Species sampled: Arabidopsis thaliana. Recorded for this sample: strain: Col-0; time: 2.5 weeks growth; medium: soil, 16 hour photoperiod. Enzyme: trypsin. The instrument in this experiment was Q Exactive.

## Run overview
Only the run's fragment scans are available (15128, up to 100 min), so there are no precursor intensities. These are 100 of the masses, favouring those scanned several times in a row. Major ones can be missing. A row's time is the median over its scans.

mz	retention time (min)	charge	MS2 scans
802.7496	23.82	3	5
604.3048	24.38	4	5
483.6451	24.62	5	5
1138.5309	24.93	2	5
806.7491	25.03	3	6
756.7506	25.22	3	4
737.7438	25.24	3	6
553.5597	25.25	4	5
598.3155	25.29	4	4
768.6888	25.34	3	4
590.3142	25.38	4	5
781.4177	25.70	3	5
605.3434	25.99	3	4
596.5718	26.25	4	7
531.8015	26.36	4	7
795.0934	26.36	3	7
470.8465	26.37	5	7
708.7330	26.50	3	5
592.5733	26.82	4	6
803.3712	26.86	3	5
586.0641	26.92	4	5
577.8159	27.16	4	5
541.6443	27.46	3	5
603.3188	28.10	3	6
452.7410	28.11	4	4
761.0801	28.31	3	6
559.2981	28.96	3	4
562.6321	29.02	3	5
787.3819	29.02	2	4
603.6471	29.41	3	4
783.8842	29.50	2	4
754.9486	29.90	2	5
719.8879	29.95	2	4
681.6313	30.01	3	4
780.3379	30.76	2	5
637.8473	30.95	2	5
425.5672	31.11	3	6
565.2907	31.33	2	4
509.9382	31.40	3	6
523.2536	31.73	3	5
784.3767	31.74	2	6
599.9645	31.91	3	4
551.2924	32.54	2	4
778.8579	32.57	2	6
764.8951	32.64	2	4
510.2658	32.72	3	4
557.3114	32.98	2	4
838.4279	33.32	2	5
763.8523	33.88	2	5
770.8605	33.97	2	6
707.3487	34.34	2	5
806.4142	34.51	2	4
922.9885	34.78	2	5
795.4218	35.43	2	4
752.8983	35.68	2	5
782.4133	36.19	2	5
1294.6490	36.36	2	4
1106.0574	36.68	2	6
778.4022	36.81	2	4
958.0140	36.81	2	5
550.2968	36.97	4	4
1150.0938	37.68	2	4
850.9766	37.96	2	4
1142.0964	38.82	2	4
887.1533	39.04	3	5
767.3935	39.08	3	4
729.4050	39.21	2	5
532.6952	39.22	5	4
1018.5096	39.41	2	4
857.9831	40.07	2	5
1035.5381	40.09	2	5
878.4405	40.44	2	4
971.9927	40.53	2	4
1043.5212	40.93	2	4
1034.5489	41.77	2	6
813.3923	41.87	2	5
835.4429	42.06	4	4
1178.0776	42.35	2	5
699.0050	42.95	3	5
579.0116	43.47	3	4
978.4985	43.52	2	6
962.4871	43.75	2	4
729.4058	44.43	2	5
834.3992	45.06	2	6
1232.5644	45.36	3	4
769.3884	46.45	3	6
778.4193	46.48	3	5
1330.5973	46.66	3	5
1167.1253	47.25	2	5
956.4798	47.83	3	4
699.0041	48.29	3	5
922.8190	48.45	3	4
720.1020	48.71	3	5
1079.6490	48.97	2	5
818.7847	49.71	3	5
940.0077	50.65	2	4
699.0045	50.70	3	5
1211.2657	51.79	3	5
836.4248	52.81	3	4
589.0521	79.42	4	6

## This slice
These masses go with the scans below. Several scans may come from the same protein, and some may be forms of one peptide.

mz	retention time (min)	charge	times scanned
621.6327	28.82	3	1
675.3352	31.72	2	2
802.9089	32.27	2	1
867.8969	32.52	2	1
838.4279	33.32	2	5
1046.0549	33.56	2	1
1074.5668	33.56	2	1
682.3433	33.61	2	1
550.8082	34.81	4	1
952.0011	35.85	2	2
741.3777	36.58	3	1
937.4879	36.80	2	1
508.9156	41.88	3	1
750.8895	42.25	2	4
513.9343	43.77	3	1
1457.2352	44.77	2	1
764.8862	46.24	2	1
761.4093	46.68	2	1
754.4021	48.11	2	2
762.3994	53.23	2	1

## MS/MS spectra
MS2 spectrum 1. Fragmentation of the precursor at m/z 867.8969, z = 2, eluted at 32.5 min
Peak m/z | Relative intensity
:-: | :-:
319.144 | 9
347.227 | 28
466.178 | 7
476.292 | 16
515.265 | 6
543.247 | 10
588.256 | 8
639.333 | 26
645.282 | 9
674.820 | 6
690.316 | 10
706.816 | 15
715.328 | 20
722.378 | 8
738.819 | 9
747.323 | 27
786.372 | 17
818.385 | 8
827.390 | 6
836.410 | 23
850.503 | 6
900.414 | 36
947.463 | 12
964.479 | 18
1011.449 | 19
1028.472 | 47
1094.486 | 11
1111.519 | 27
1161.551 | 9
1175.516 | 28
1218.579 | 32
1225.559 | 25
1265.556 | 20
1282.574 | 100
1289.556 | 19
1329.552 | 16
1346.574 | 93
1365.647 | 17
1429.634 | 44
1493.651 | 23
Putative peptide: AGIFGNM[Oxidation]QNM[Oxidation]YETVK (confidence 99%)
Source protein: Nucleoid-associated protein At2g24020, chloroplastic (STIC2, O82230)
Identified fragments: 347.227 = y3, 466.178 = FGNM[Oxidation] internal, 543.247 = b6-NH3, 588.256 = y9²⁺, 639.333 = y5, 645.282 = y10²⁺, 715.328 = y12-CH4SO²⁺, 722.378 = y6-CH4SO, 738.819 = y12-NH3²⁺, 747.323 = y12²⁺, 786.372 = y6, 900.414 = y7, 964.479 = y8-CH4SO, 1011.449 = y8-NH3, 1028.472 = y8, 1175.516 = y9, 1225.559 = y10-CH4SO, 1282.574 = y11-CH4SO, 1289.556 = y10, 1329.552 = y11-NH3, 1346.574 = y11, 1493.651 = y12

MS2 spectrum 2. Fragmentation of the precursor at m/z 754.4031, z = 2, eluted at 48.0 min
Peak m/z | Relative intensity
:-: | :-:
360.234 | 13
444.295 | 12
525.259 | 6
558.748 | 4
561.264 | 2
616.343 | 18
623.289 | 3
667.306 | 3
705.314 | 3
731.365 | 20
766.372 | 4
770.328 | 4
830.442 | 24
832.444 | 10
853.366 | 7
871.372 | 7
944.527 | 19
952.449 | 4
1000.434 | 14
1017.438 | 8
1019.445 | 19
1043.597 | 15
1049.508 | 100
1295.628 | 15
Putative peptide: VLFVPWVETDFR (confidence 99%)
Source protein: Cytochrome b6-f complex iron-sulfur subunit, chloroplastic (petC, Q9ZR03)
Identified fragments: 360.234 = b3, 525.259 = y8²⁺, 667.306 = y5, 766.372 = y6, 952.449 = y7, 1049.508 = y8, 1295.628 = y10

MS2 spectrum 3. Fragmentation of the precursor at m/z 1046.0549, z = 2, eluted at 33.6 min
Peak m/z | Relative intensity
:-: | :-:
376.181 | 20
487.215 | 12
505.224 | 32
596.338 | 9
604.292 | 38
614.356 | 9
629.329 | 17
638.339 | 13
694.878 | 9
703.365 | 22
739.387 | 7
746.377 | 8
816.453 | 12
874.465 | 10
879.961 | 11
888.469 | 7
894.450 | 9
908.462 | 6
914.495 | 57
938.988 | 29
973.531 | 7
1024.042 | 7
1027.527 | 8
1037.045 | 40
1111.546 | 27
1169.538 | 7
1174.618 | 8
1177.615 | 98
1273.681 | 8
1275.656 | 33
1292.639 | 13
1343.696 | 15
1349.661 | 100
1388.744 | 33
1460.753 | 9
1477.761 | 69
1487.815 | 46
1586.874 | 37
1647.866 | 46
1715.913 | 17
Putative peptide: TLTQGLKGDPTYLVVENDK (confidence 99%)
Source protein: Cytochrome b6-f complex iron-sulfur subunit, chloroplastic (petC, Q9ZR03)
Identified fragments: 376.181 = y3, 487.215 = y4-H2O, 505.224 = y4, 596.338 = b6-H2O, 604.292 = y5, 614.356 = b6, 629.329 = b12-H2O²⁺, 638.339 = b12²⁺, 694.878 = b13²⁺, 703.365 = y6, 739.387 = y13²⁺, 816.453 = y7, 879.961 = y16-NH3²⁺, 888.469 = y16²⁺, 914.495 = b9, 938.988 = y17²⁺, 1037.045 = precursor-H2O²⁺, 1177.615 = y10, 1275.656 = b12, 1292.639 = y11, 1349.661 = y12, 1388.744 = b13, 1460.753 = y13-NH3, 1477.761 = y13, 1487.815 = b14, 1586.874 = b15, 1647.866 = y15, 1715.913 = b16

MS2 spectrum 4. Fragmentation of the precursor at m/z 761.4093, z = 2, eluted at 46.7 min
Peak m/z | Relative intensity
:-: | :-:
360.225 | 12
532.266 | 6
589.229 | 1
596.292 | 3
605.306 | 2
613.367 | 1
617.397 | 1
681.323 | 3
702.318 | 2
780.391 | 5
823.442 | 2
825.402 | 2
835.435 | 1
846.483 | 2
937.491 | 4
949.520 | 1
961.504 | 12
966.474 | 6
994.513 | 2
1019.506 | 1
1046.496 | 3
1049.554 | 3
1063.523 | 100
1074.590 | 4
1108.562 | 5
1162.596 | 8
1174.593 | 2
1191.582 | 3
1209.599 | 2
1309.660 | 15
Against scan 2, this peptide measures about 14.01 Da heavier. Moved by the same mass, divided by the ion's charge: scan 2's y5 to 681.323, y6 to 780.391, y7 to 966.474, y8 to 1063.523, y8²⁺ to 532.266.
Putative peptide: VLFVPWVE[Methyl]TDFR (confidence 50%); else VLFVPWVETD[Methyl]FR (confidence 30%)
Source protein: Cytochrome b6-f complex iron-sulfur subunit, chloroplastic (petC, Q9ZR03)
Identified fragments (best match): 532.266 = y8²⁺, 681.323 = y5, 780.391 = y6, 966.474 = y7, 1046.496 = y8-NH3, 1063.523 = y8, 1162.596 = y9, 1309.660 = y10

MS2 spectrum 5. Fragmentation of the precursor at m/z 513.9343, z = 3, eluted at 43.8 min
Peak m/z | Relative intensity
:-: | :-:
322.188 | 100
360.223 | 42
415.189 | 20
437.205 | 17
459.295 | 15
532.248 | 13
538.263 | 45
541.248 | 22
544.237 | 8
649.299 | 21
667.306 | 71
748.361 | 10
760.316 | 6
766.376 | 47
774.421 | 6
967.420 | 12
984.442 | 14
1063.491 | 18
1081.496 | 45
Compared with scan 2, the neutral mass is about 31.99 Da heavier. Recurring here: scan 2's y5 and y6. Moved by the same mass, divided by the ion's charge: scan 2's y7 to 984.442, y8 to 1081.496, y8²⁺ to 541.248.
Putative peptide: VLFVPW[Dioxidation]VETDFR (confidence 90%)
Source protein: Cytochrome b6-f complex iron-sulfur subunit, chloroplastic (petC, Q9ZR03)
Identified fragments: 322.188 = y2, 360.223 = b3, 459.295 = b4, 532.248 = y8-H2O²⁺, 538.263 = y4, 541.248 = y8²⁺, 544.237 = PW[Dioxidation]VE internal, 649.299 = y5-H2O, 667.306 = y5, 748.361 = y6-H2O, 760.316 = PW[Dioxidation]VETD internal, 766.376 = y6, 774.421 = b6, 967.420 = y7-NH3, 984.442 = y7, 1063.491 = y8-H2O, 1081.496 = y8

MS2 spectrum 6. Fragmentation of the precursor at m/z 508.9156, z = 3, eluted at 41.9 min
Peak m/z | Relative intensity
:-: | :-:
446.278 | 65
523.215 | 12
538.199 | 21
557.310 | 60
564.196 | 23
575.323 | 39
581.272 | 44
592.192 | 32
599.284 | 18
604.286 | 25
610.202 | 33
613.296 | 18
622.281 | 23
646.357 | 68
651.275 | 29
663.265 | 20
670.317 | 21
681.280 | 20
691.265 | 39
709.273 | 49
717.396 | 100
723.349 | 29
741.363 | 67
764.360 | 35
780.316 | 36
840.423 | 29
Putative peptide: DALGNDVVAAEWLK plus an aluminium ion in place of three protons (+23.958 Da), site not determined (confidence 90%)
Source protein: Cytochrome b6-f complex iron-sulfur subunit, chloroplastic (petC, Q9ZR03)
Identified fragments: 446.278 = y3, 557.310 = y4-H2O, 575.323 = y4, 592.192 = b6-H2O, 604.286 = y11-H2O²⁺, 610.202 = b6, 613.296 = y11²⁺, 646.357 = y5, 681.280 = a7, 691.265 = b7-H2O, 709.273 = b7, 717.396 = y6

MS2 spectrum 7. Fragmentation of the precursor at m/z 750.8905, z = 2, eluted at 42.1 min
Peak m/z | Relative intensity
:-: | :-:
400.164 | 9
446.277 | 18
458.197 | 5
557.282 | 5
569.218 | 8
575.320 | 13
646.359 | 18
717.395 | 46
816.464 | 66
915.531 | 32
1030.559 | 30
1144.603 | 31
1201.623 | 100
Compared with scan 6, the neutral mass is about 23.96 Da lighter. The peaks in common include scan 6's y3, y4, y5 and y6.
Putative peptide: DALGNDVVAAEWLK (confidence 99%)
Source protein: Cytochrome b6-f complex iron-sulfur subunit, chloroplastic (petC, Q9ZR03)
Identified fragments: 446.277 = y3, 569.218 = b6-NH3, 575.320 = y4, 646.359 = y5, 717.395 = y6, 816.464 = y7, 915.531 = y8, 1030.559 = y9, 1144.603 = y10, 1201.623 = y11

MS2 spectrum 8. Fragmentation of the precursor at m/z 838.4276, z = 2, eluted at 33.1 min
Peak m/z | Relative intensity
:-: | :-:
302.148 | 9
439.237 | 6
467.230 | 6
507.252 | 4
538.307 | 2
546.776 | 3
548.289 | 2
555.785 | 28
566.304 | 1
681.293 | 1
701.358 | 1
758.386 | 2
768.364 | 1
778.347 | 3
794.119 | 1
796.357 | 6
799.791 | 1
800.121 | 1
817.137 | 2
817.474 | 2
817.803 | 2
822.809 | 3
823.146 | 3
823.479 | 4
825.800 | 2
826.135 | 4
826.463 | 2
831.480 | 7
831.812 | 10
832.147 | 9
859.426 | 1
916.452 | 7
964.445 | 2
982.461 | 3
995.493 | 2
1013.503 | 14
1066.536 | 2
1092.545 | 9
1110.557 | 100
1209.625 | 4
Putative peptide: ATFFVPPGTGGGGGGTPAK (confidence 90%)
Source protein: Cytochrome b6-f complex iron-sulfur subunit, chloroplastic (petC, Q9ZR03)
Identified fragments: 302.148 = b3-H2O, 439.237 = a4, 467.230 = b4, 507.252 = y13²⁺, 538.307 = a5, 546.776 = y14-H2O²⁺, 548.289 = b5-H2O, 555.785 = y14²⁺, 566.304 = b5, 701.358 = y9, 758.386 = y10, 859.426 = y11, 916.452 = y12, 995.493 = y13-H2O, 1013.503 = y13, 1092.545 = y14-H2O, 1110.557 = y14, 1209.625 = y15

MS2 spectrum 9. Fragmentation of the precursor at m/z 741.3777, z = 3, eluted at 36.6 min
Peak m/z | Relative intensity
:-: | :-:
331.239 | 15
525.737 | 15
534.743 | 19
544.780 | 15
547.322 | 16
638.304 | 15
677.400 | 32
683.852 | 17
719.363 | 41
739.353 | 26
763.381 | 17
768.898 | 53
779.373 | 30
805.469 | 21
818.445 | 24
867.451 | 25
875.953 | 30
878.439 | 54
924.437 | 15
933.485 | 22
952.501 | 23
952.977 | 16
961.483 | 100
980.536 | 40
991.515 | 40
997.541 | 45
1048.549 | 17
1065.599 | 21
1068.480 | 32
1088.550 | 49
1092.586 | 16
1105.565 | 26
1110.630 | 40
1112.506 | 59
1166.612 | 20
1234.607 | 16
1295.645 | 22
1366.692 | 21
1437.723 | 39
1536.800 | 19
Putative peptide: DALGNDVVAAEWLKTHGPGDR picked at isotope +1 (confidence 99%)
Source protein: Cytochrome b6-f complex iron-sulfur subunit, chloroplastic (petC, Q9ZR03)
Identified fragments: 638.304 = y6, 683.852 = y12²⁺, 719.363 = y13²⁺, 739.353 = y7, 768.898 = y14²⁺, 818.445 = y15²⁺, 867.451 = y8, 875.953 = y16²⁺, 952.977 = y18-NH3²⁺, 961.483 = y18²⁺, 980.536 = y9, 1166.612 = y10, 1295.645 = y11, 1366.692 = y12, 1437.723 = y13, 1536.800 = y14

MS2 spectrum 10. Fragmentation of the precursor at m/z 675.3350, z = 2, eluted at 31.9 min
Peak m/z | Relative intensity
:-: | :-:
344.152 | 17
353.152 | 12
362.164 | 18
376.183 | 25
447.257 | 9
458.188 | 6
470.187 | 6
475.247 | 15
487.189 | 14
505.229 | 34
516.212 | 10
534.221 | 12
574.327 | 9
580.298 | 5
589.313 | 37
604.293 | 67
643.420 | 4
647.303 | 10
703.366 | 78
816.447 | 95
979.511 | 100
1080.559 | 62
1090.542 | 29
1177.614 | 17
Relative to scan 3, this peptide measures about 741.44 Da lighter. Shared peaks include scan 3's y3, y4, y5, y6, y7 and y10. Moved by the same mass: that scan's b12 to 534.221 (b5 here), b13 to 647.303 (b6 here).
Putative peptide: GDPTYLVVENDK (confidence 99%)
Source protein: Cytochrome b6-f complex iron-sulfur subunit, chloroplastic (petC, Q9ZR03)
Identified fragments: 376.183 = y3, 458.188 = VEND internal, 505.229 = y4, 516.212 = b5-H2O, 534.221 = b5, 574.327 = PTYLV internal, 580.298 = y10-H2O²⁺, 589.313 = y10²⁺, 604.293 = y5, 647.303 = b6, 703.366 = y6, 816.447 = y7, 979.511 = y8, 1080.559 = y9, 1177.614 = y10

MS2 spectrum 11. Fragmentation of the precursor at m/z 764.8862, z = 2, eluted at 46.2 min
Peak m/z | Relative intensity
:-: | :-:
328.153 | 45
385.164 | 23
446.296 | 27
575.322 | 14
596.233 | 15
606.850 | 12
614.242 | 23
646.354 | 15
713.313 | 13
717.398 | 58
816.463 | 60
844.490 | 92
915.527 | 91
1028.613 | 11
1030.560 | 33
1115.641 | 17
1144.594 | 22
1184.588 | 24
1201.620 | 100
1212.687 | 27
Compared with scan 7, the neutral mass is about 27.99 Da heavier. Recurring here: scan 7's y4, y5, y6, y7, y8, y9, y10 and y11.
Putative peptide: [Formyl]-DALGNDVVAAEWLK (confidence 85%)
Source protein: Cytochrome b6-f complex iron-sulfur subunit, chloroplastic (petC, Q9ZR03)
Identified fragments: 328.153 = b3, 575.322 = y4, 596.233 = b6-H2O, 614.242 = b6, 646.354 = y5, 713.313 = b7, 717.398 = y6, 816.463 = y7, 915.527 = y8, 1030.560 = y9, 1144.594 = y10, 1184.588 = y11-NH3, 1201.620 = y11

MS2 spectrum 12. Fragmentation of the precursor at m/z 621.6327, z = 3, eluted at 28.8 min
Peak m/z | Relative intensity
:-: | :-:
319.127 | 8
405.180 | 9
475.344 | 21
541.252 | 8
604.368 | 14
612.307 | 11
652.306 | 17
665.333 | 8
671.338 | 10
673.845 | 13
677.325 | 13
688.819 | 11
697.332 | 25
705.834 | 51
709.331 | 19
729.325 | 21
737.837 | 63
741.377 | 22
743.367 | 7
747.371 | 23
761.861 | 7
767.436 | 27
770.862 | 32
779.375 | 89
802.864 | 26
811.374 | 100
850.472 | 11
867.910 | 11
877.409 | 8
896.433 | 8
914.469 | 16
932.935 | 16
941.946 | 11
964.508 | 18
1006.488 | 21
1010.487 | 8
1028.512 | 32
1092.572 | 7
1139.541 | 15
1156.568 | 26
Against scan 1, the neutral mass is about 128.10 Da heavier. Shifted by that mass, divided by the ion's charge: that scan's y5 to 767.436 (y6 here), y6 to 914.469 (y7 here), y7 to 1028.512 (y8 here), y8 to 1156.568 (y9 here), y9²⁺ to 652.306 (y10²⁺ here).
Putative peptide: AGIFGNM[Oxidation]QNM[Oxidation]YETVKK (confidence 99%)
Source protein: Nucleoid-associated protein At2g24020, chloroplastic (STIC2, O82230)
Identified fragments: 541.252 = y13³⁺, 604.368 = y5, 652.306 = y10²⁺, 677.325 = y11-CH4SO²⁺, 709.331 = y11²⁺, 729.325 = y12-NH3²⁺, 737.837 = y12²⁺, 767.436 = y6, 779.375 = y13-CH4SO²⁺, 802.864 = y13-NH3²⁺, 811.374 = y13²⁺, 850.472 = y7-CH4SO, 867.910 = y14²⁺, 896.433 = y15²⁺, 914.469 = y7, 964.508 = y8-CH4SO, 1010.487 = y8-H2O, 1028.512 = y8, 1092.572 = y9-CH4SO, 1139.541 = y9-NH3, 1156.568 = y9

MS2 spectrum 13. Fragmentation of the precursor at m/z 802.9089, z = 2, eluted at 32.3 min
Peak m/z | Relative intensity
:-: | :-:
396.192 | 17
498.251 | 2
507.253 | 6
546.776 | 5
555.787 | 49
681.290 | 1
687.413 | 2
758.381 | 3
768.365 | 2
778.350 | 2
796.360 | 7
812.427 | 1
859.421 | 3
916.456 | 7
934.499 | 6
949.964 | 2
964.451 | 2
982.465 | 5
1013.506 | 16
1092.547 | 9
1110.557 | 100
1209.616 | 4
Against scan 8, this peptide measures about 71.04 Da lighter. The peaks in common include scan 8's y10, y11, y12, y13, y13²⁺, y14, y14²⁺ and y15. Shifted by that mass: that scan's b4 to 396.192 (b3 here).
Putative peptide: TFFVPPGTGGGGGGTPAK (confidence 90%)
Source protein: Cytochrome b6-f complex iron-sulfur subunit, chloroplastic (petC, Q9ZR03)
Identified fragments: 396.192 = b3, 498.251 = y13-H2O²⁺, 507.253 = y13²⁺, 546.776 = y14-H2O²⁺, 555.787 = y14²⁺, 758.381 = y10, 859.421 = y11, 916.456 = y12, 1013.506 = y13, 1092.547 = y14-H2O, 1110.557 = y14, 1209.616 = y15

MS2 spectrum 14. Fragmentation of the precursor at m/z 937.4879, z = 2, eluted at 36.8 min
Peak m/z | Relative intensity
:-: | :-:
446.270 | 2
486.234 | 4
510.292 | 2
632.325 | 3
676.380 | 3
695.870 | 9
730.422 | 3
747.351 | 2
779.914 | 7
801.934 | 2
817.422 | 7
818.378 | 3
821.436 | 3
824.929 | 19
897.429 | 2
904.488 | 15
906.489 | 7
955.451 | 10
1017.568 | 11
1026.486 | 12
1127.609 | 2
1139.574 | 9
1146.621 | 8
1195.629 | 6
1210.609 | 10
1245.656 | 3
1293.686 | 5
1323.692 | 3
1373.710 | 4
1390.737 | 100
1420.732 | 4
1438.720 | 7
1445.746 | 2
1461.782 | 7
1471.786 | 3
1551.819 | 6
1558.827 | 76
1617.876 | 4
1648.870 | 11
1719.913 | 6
Putative peptide: GPAPLS[Formyl]LALAHADIDEAGK (confidence 90%)
Source protein: Cytochrome b6-f complex iron-sulfur subunit, chloroplastic (petC, Q9ZR03)
Identified fragments: 510.292 = PLS[Formyl]LA internal, 632.325 = y6, 747.351 = y7, 818.378 = y8, 824.929 = y16²⁺, 955.451 = y9, 1026.486 = y10, 1127.609 = b12, 1139.574 = y11, 1210.609 = y12, 1323.692 = y13, 1420.732 = y14-H2O, 1438.720 = y14, 1551.819 = y15, 1648.870 = y16, 1719.913 = y17

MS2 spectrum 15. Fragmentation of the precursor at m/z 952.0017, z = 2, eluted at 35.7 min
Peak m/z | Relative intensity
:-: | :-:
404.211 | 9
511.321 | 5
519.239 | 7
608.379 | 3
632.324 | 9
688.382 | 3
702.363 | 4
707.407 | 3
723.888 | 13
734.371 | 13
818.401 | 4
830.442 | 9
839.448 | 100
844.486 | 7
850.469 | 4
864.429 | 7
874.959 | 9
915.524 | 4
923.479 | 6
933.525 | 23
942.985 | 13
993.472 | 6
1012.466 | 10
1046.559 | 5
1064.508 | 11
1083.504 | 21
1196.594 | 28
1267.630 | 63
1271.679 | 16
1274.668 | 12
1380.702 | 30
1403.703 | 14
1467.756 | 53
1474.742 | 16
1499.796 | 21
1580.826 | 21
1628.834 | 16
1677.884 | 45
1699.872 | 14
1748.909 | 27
Relative to scan 14, this peptide measures about 29.03 Da heavier. Recurring here: that scan's y6. Moved by the same mass, divided by the ion's charge: scan 14's y14 to 1467.756, y15 to 1580.826, y16 to 1677.884, y16²⁺ to 839.448, y17 to 1748.909.
Putative peptide: GPAPLSLALAH[Carbamidomethyl]ADIDEAGK (confidence 90%)
Source protein: Cytochrome b6-f complex iron-sulfur subunit, chloroplastic (petC, Q9ZR03)
Identified fragments: 404.211 = y4, 519.239 = y5, 632.324 = y6, 707.407 = b8, 734.371 = y14²⁺, 818.401 = y8, 830.442 = y16-H2O²⁺, 839.448 = y16²⁺, 874.959 = y17²⁺, 923.479 = y18²⁺, 942.985 = precursor-H2O²⁺, 1012.466 = y9, 1083.504 = y10, 1196.594 = y11, 1267.630 = y12, 1271.679 = b13, 1380.702 = y13, 1467.756 = y14, 1499.796 = b15, 1580.826 = y15, 1628.834 = b16, 1677.884 = y16, 1699.872 = b17, 1748.909 = y17

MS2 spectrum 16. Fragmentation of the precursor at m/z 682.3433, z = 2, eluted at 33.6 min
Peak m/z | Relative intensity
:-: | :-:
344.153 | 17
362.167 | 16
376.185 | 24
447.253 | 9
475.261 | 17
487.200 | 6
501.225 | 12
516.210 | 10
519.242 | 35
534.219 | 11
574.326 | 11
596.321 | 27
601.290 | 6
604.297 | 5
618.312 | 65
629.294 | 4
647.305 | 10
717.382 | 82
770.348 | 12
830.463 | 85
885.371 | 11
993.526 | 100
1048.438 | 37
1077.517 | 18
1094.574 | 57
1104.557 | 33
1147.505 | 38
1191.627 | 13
Against scan 10, the neutral mass is about 14.02 Da heavier. Recurring here: scan 10's b5, b6 and y3. Shifted by that mass: scan 10's y4 to 519.242, y5 to 618.312, y6 to 717.382, y7 to 830.463, y8 to 993.526.
Putative peptide: GDPTYLVVE[Methyl]NDK (confidence 85%)
Source protein: Cytochrome b6-f complex iron-sulfur subunit, chloroplastic (petC, Q9ZR03)
Identified fragments: 376.185 = y3, 516.210 = b5-H2O, 519.242 = y4, 534.219 = b5, 574.326 = PTYLV internal, 596.321 = y10²⁺, 601.290 = y5-NH3, 618.312 = y5, 629.294 = b6-H2O, 647.305 = b6, 717.382 = y6, 830.463 = y7, 993.526 = y8, 1094.574 = y9, 1191.627 = y10

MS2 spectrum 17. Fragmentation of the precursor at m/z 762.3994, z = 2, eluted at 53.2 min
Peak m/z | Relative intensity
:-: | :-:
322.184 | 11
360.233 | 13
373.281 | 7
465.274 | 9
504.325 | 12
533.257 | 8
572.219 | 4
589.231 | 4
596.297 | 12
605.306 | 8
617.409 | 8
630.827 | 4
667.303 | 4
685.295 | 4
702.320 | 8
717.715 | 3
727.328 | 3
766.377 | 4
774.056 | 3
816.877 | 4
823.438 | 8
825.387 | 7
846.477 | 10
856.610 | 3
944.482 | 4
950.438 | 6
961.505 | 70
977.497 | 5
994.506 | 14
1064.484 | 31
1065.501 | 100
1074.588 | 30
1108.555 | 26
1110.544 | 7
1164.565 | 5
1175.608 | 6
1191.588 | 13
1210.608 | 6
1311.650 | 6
Relative to scan 2, the neutral mass is about 15.99 Da heavier. Recurring here: that scan's b3, y5 and y6. Moved by the same mass, divided by the ion's charge: that scan's y8 to 1065.501, y8²⁺ to 533.257.
Putative peptide: VLFVPW[Oxidation]VETDFR (confidence 60%); else VLFVP[Oxidation]WVETDFR (confidence 15%)
Source protein: Cytochrome b6-f complex iron-sulfur subunit, chloroplastic (petC, Q9ZR03), if the peptide is right
Identified fragments (best match): 322.184 = y2, 360.233 = b3, 533.257 = y8²⁺, 667.303 = y5, 766.377 = y6, 950.438 = y7-H2O, 1065.501 = y8, 1164.565 = y9, 1311.650 = y10

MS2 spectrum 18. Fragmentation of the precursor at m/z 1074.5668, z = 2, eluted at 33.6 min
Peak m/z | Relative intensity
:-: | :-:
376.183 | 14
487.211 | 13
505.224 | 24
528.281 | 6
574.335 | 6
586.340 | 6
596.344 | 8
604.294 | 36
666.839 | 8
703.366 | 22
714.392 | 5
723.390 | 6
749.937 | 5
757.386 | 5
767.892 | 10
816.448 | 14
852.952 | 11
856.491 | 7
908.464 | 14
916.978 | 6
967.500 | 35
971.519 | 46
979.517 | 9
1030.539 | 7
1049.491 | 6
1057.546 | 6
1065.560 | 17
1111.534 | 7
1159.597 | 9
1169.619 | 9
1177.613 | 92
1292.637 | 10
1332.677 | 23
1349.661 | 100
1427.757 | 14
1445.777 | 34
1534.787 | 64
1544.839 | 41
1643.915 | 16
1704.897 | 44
Against scan 3, this peptide measures about 57.02 Da heavier. Shared peaks include that scan's y3, y4, y5, y6, y7, y10, y11 and y12. Shifted by that mass, divided by the ion's charge: that scan's b9 to 971.519, b12 to 1332.677, b12²⁺ to 666.839, b13 to 1445.777, b13²⁺ to 723.390.
Putative peptide: TLTQGLK[Carbamidomethyl]GDPTYLVVENDK (confidence 90%)
Source protein: Cytochrome b6-f complex iron-sulfur subunit, chloroplastic (petC, Q9ZR03)
Identified fragments: 376.183 = y3, 487.211 = y4-H2O, 505.224 = y4, 596.344 = b6-H2O, 604.294 = y5, 666.839 = b12²⁺, 703.366 = y6, 714.392 = b13-H2O²⁺, 723.390 = b13²⁺, 767.892 = y13²⁺, 816.448 = y7, 852.952 = y15²⁺, 856.491 = b8, 908.464 = y16-NH3²⁺, 916.978 = y16²⁺, 967.500 = y17²⁺, 971.519 = b9, 979.517 = y8, 1065.560 = precursor-H2O²⁺, 1159.597 = y10-H2O, 1169.619 = b11, 1177.613 = y10, 1292.637 = y11, 1332.677 = b12, 1349.661 = y12, 1427.757 = b13-H2O, 1445.777 = b13, 1534.787 = y13, 1544.839 = b14, 1643.915 = b15, 1704.897 = y15

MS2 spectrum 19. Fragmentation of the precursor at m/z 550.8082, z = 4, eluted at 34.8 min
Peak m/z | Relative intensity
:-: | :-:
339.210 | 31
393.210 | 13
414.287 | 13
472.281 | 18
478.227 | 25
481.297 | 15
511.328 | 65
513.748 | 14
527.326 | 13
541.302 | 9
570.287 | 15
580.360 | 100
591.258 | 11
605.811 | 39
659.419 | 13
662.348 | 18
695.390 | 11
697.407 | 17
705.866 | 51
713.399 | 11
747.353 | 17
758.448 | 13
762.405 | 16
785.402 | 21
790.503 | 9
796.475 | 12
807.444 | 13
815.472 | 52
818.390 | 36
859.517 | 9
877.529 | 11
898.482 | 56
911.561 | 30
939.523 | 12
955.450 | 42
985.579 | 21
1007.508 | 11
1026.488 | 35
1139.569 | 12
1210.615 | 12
Compared with scan 14, this peptide measures about 326.24 Da heavier. Recurring here: scan 14's y7, y8, y9, y10, y11 and y12.
Putative peptide: VVRGPAPLSLALAHADIDEAGK (confidence 90%)
Source protein: Cytochrome b6-f complex iron-sulfur subunit, chloroplastic (petC, Q9ZR03)
Identified fragments: 339.210 = b7²⁺, 478.227 = y9²⁺, 513.748 = y10²⁺, 570.287 = y11²⁺, 580.360 = b6, 605.811 = y12²⁺, 662.348 = y13²⁺, 705.866 = y14²⁺, 747.353 = y7, 762.405 = y15²⁺, 790.503 = b8, 818.390 = y8, 859.517 = b9-H2O, 877.529 = b9, 955.450 = y9, 1026.488 = y10, 1139.569 = y11, 1210.615 = y12

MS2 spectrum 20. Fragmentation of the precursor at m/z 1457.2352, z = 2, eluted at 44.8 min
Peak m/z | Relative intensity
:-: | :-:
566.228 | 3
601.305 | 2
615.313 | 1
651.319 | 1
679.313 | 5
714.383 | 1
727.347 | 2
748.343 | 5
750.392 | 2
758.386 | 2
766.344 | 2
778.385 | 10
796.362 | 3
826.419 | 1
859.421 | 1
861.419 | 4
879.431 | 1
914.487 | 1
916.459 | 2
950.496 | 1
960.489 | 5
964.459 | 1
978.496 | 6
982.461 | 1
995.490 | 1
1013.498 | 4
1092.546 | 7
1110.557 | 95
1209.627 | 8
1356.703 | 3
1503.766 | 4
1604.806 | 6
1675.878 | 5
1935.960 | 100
Against scan 8, the neutral mass is about 1237.62 Da heavier. Shared peaks include that scan's y10, y11, y12, y13, y14 and y15.
Putative peptide: SLPTGYM[Oxidation]LVPYATFFVPPGTGGGGGGTPAK (confidence 85%)
Source protein: Cytochrome b6-f complex iron-sulfur subunit, chloroplastic (petC, Q9ZR03)
Identified fragments: 566.228 = PTGYM[Oxidation] internal, 601.305 = b6-H2O, 679.313 = PTGYM[Oxidation]L internal, 727.347 = PYATFF internal, 748.343 = b7-H2O, 758.386 = y10, 766.344 = b7, 859.421 = y11, 861.419 = b8-H2O, 879.431 = b8, 916.459 = y12, 960.489 = b9-H2O, 978.496 = b9, 995.490 = y13-H2O, 1013.498 = y13, 1092.546 = y14-H2O, 1110.557 = y14, 1209.627 = y15, 1356.703 = y16, 1503.766 = y17, 1604.806 = y18, 1935.960 = y21

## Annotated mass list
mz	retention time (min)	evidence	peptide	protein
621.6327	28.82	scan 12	AGIFGNM[Oxidation]QNM[Oxidation]YETVKK	STIC2
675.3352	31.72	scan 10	GDPTYLVVENDK	petC
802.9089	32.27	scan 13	TFFVPPGTGGGGGGTPAK	petC
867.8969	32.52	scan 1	AGIFGNM[Oxidation]QNM[Oxidation]YETVK	STIC2
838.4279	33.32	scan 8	ATFFVPPGTGGGGGGTPAK	petC
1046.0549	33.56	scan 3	TLTQGLKGDPTYLVVENDK	petC
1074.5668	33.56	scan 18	TLTQGLK[Carbamidomethyl]GDPTYLVVENDK	petC
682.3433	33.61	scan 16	GDPTYLVVE[Methyl]NDK	petC
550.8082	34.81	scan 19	VVRGPAPLSLALAHADIDEAGK	petC
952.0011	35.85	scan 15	GPAPLSLALAH[Carbamidomethyl]ADIDEAGK	petC
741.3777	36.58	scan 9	DALGNDVVAAEWLKTHGPGDR picked at isotope +1	petC
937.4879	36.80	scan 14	GPAPLS[Formyl]LALAHADIDEAGK	petC
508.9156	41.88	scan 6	DALGNDVVAAEWLK with an aluminium ion in place of three protons (+23.958 Da); the site is not settled	petC
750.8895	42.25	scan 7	DALGNDVVAAEWLK	petC
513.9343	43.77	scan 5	VLFVPW[Dioxidation]VETDFR	petC
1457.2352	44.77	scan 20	SLPTGYM[Oxidation]LVPYATFFVPPGTGGGGGGTPAK	petC
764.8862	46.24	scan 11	[Formyl]-DALGNDVVAAEWLK	petC
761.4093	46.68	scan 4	VLFVPWVE[Methyl]TDFR (site uncertain)	petC
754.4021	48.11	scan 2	VLFVPWVETDFR	petC
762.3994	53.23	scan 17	VLFVPW[Oxidation]VETDFR (uncertain)	petC, if the peptide is right

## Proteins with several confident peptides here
- Scans 1 and 12: 2 peptides of Nucleoid-associated protein At2g24020, chloroplastic (STIC2, O82230). These scans cover residues 69-84 of its 182 residues.
- Scans 2, 3, 4, 5, 6, 7, 8, 9, 10, 11, 13, 14, 15, 16, 18, 19 and 20: 10 peptides of Cytochrome b6-f complex iron-sulfur subunit, chloroplastic (petC, Q9ZR03). These scans cover residues 77-146 and 188-221 of its 229 residues. Scan 17 may belong here too.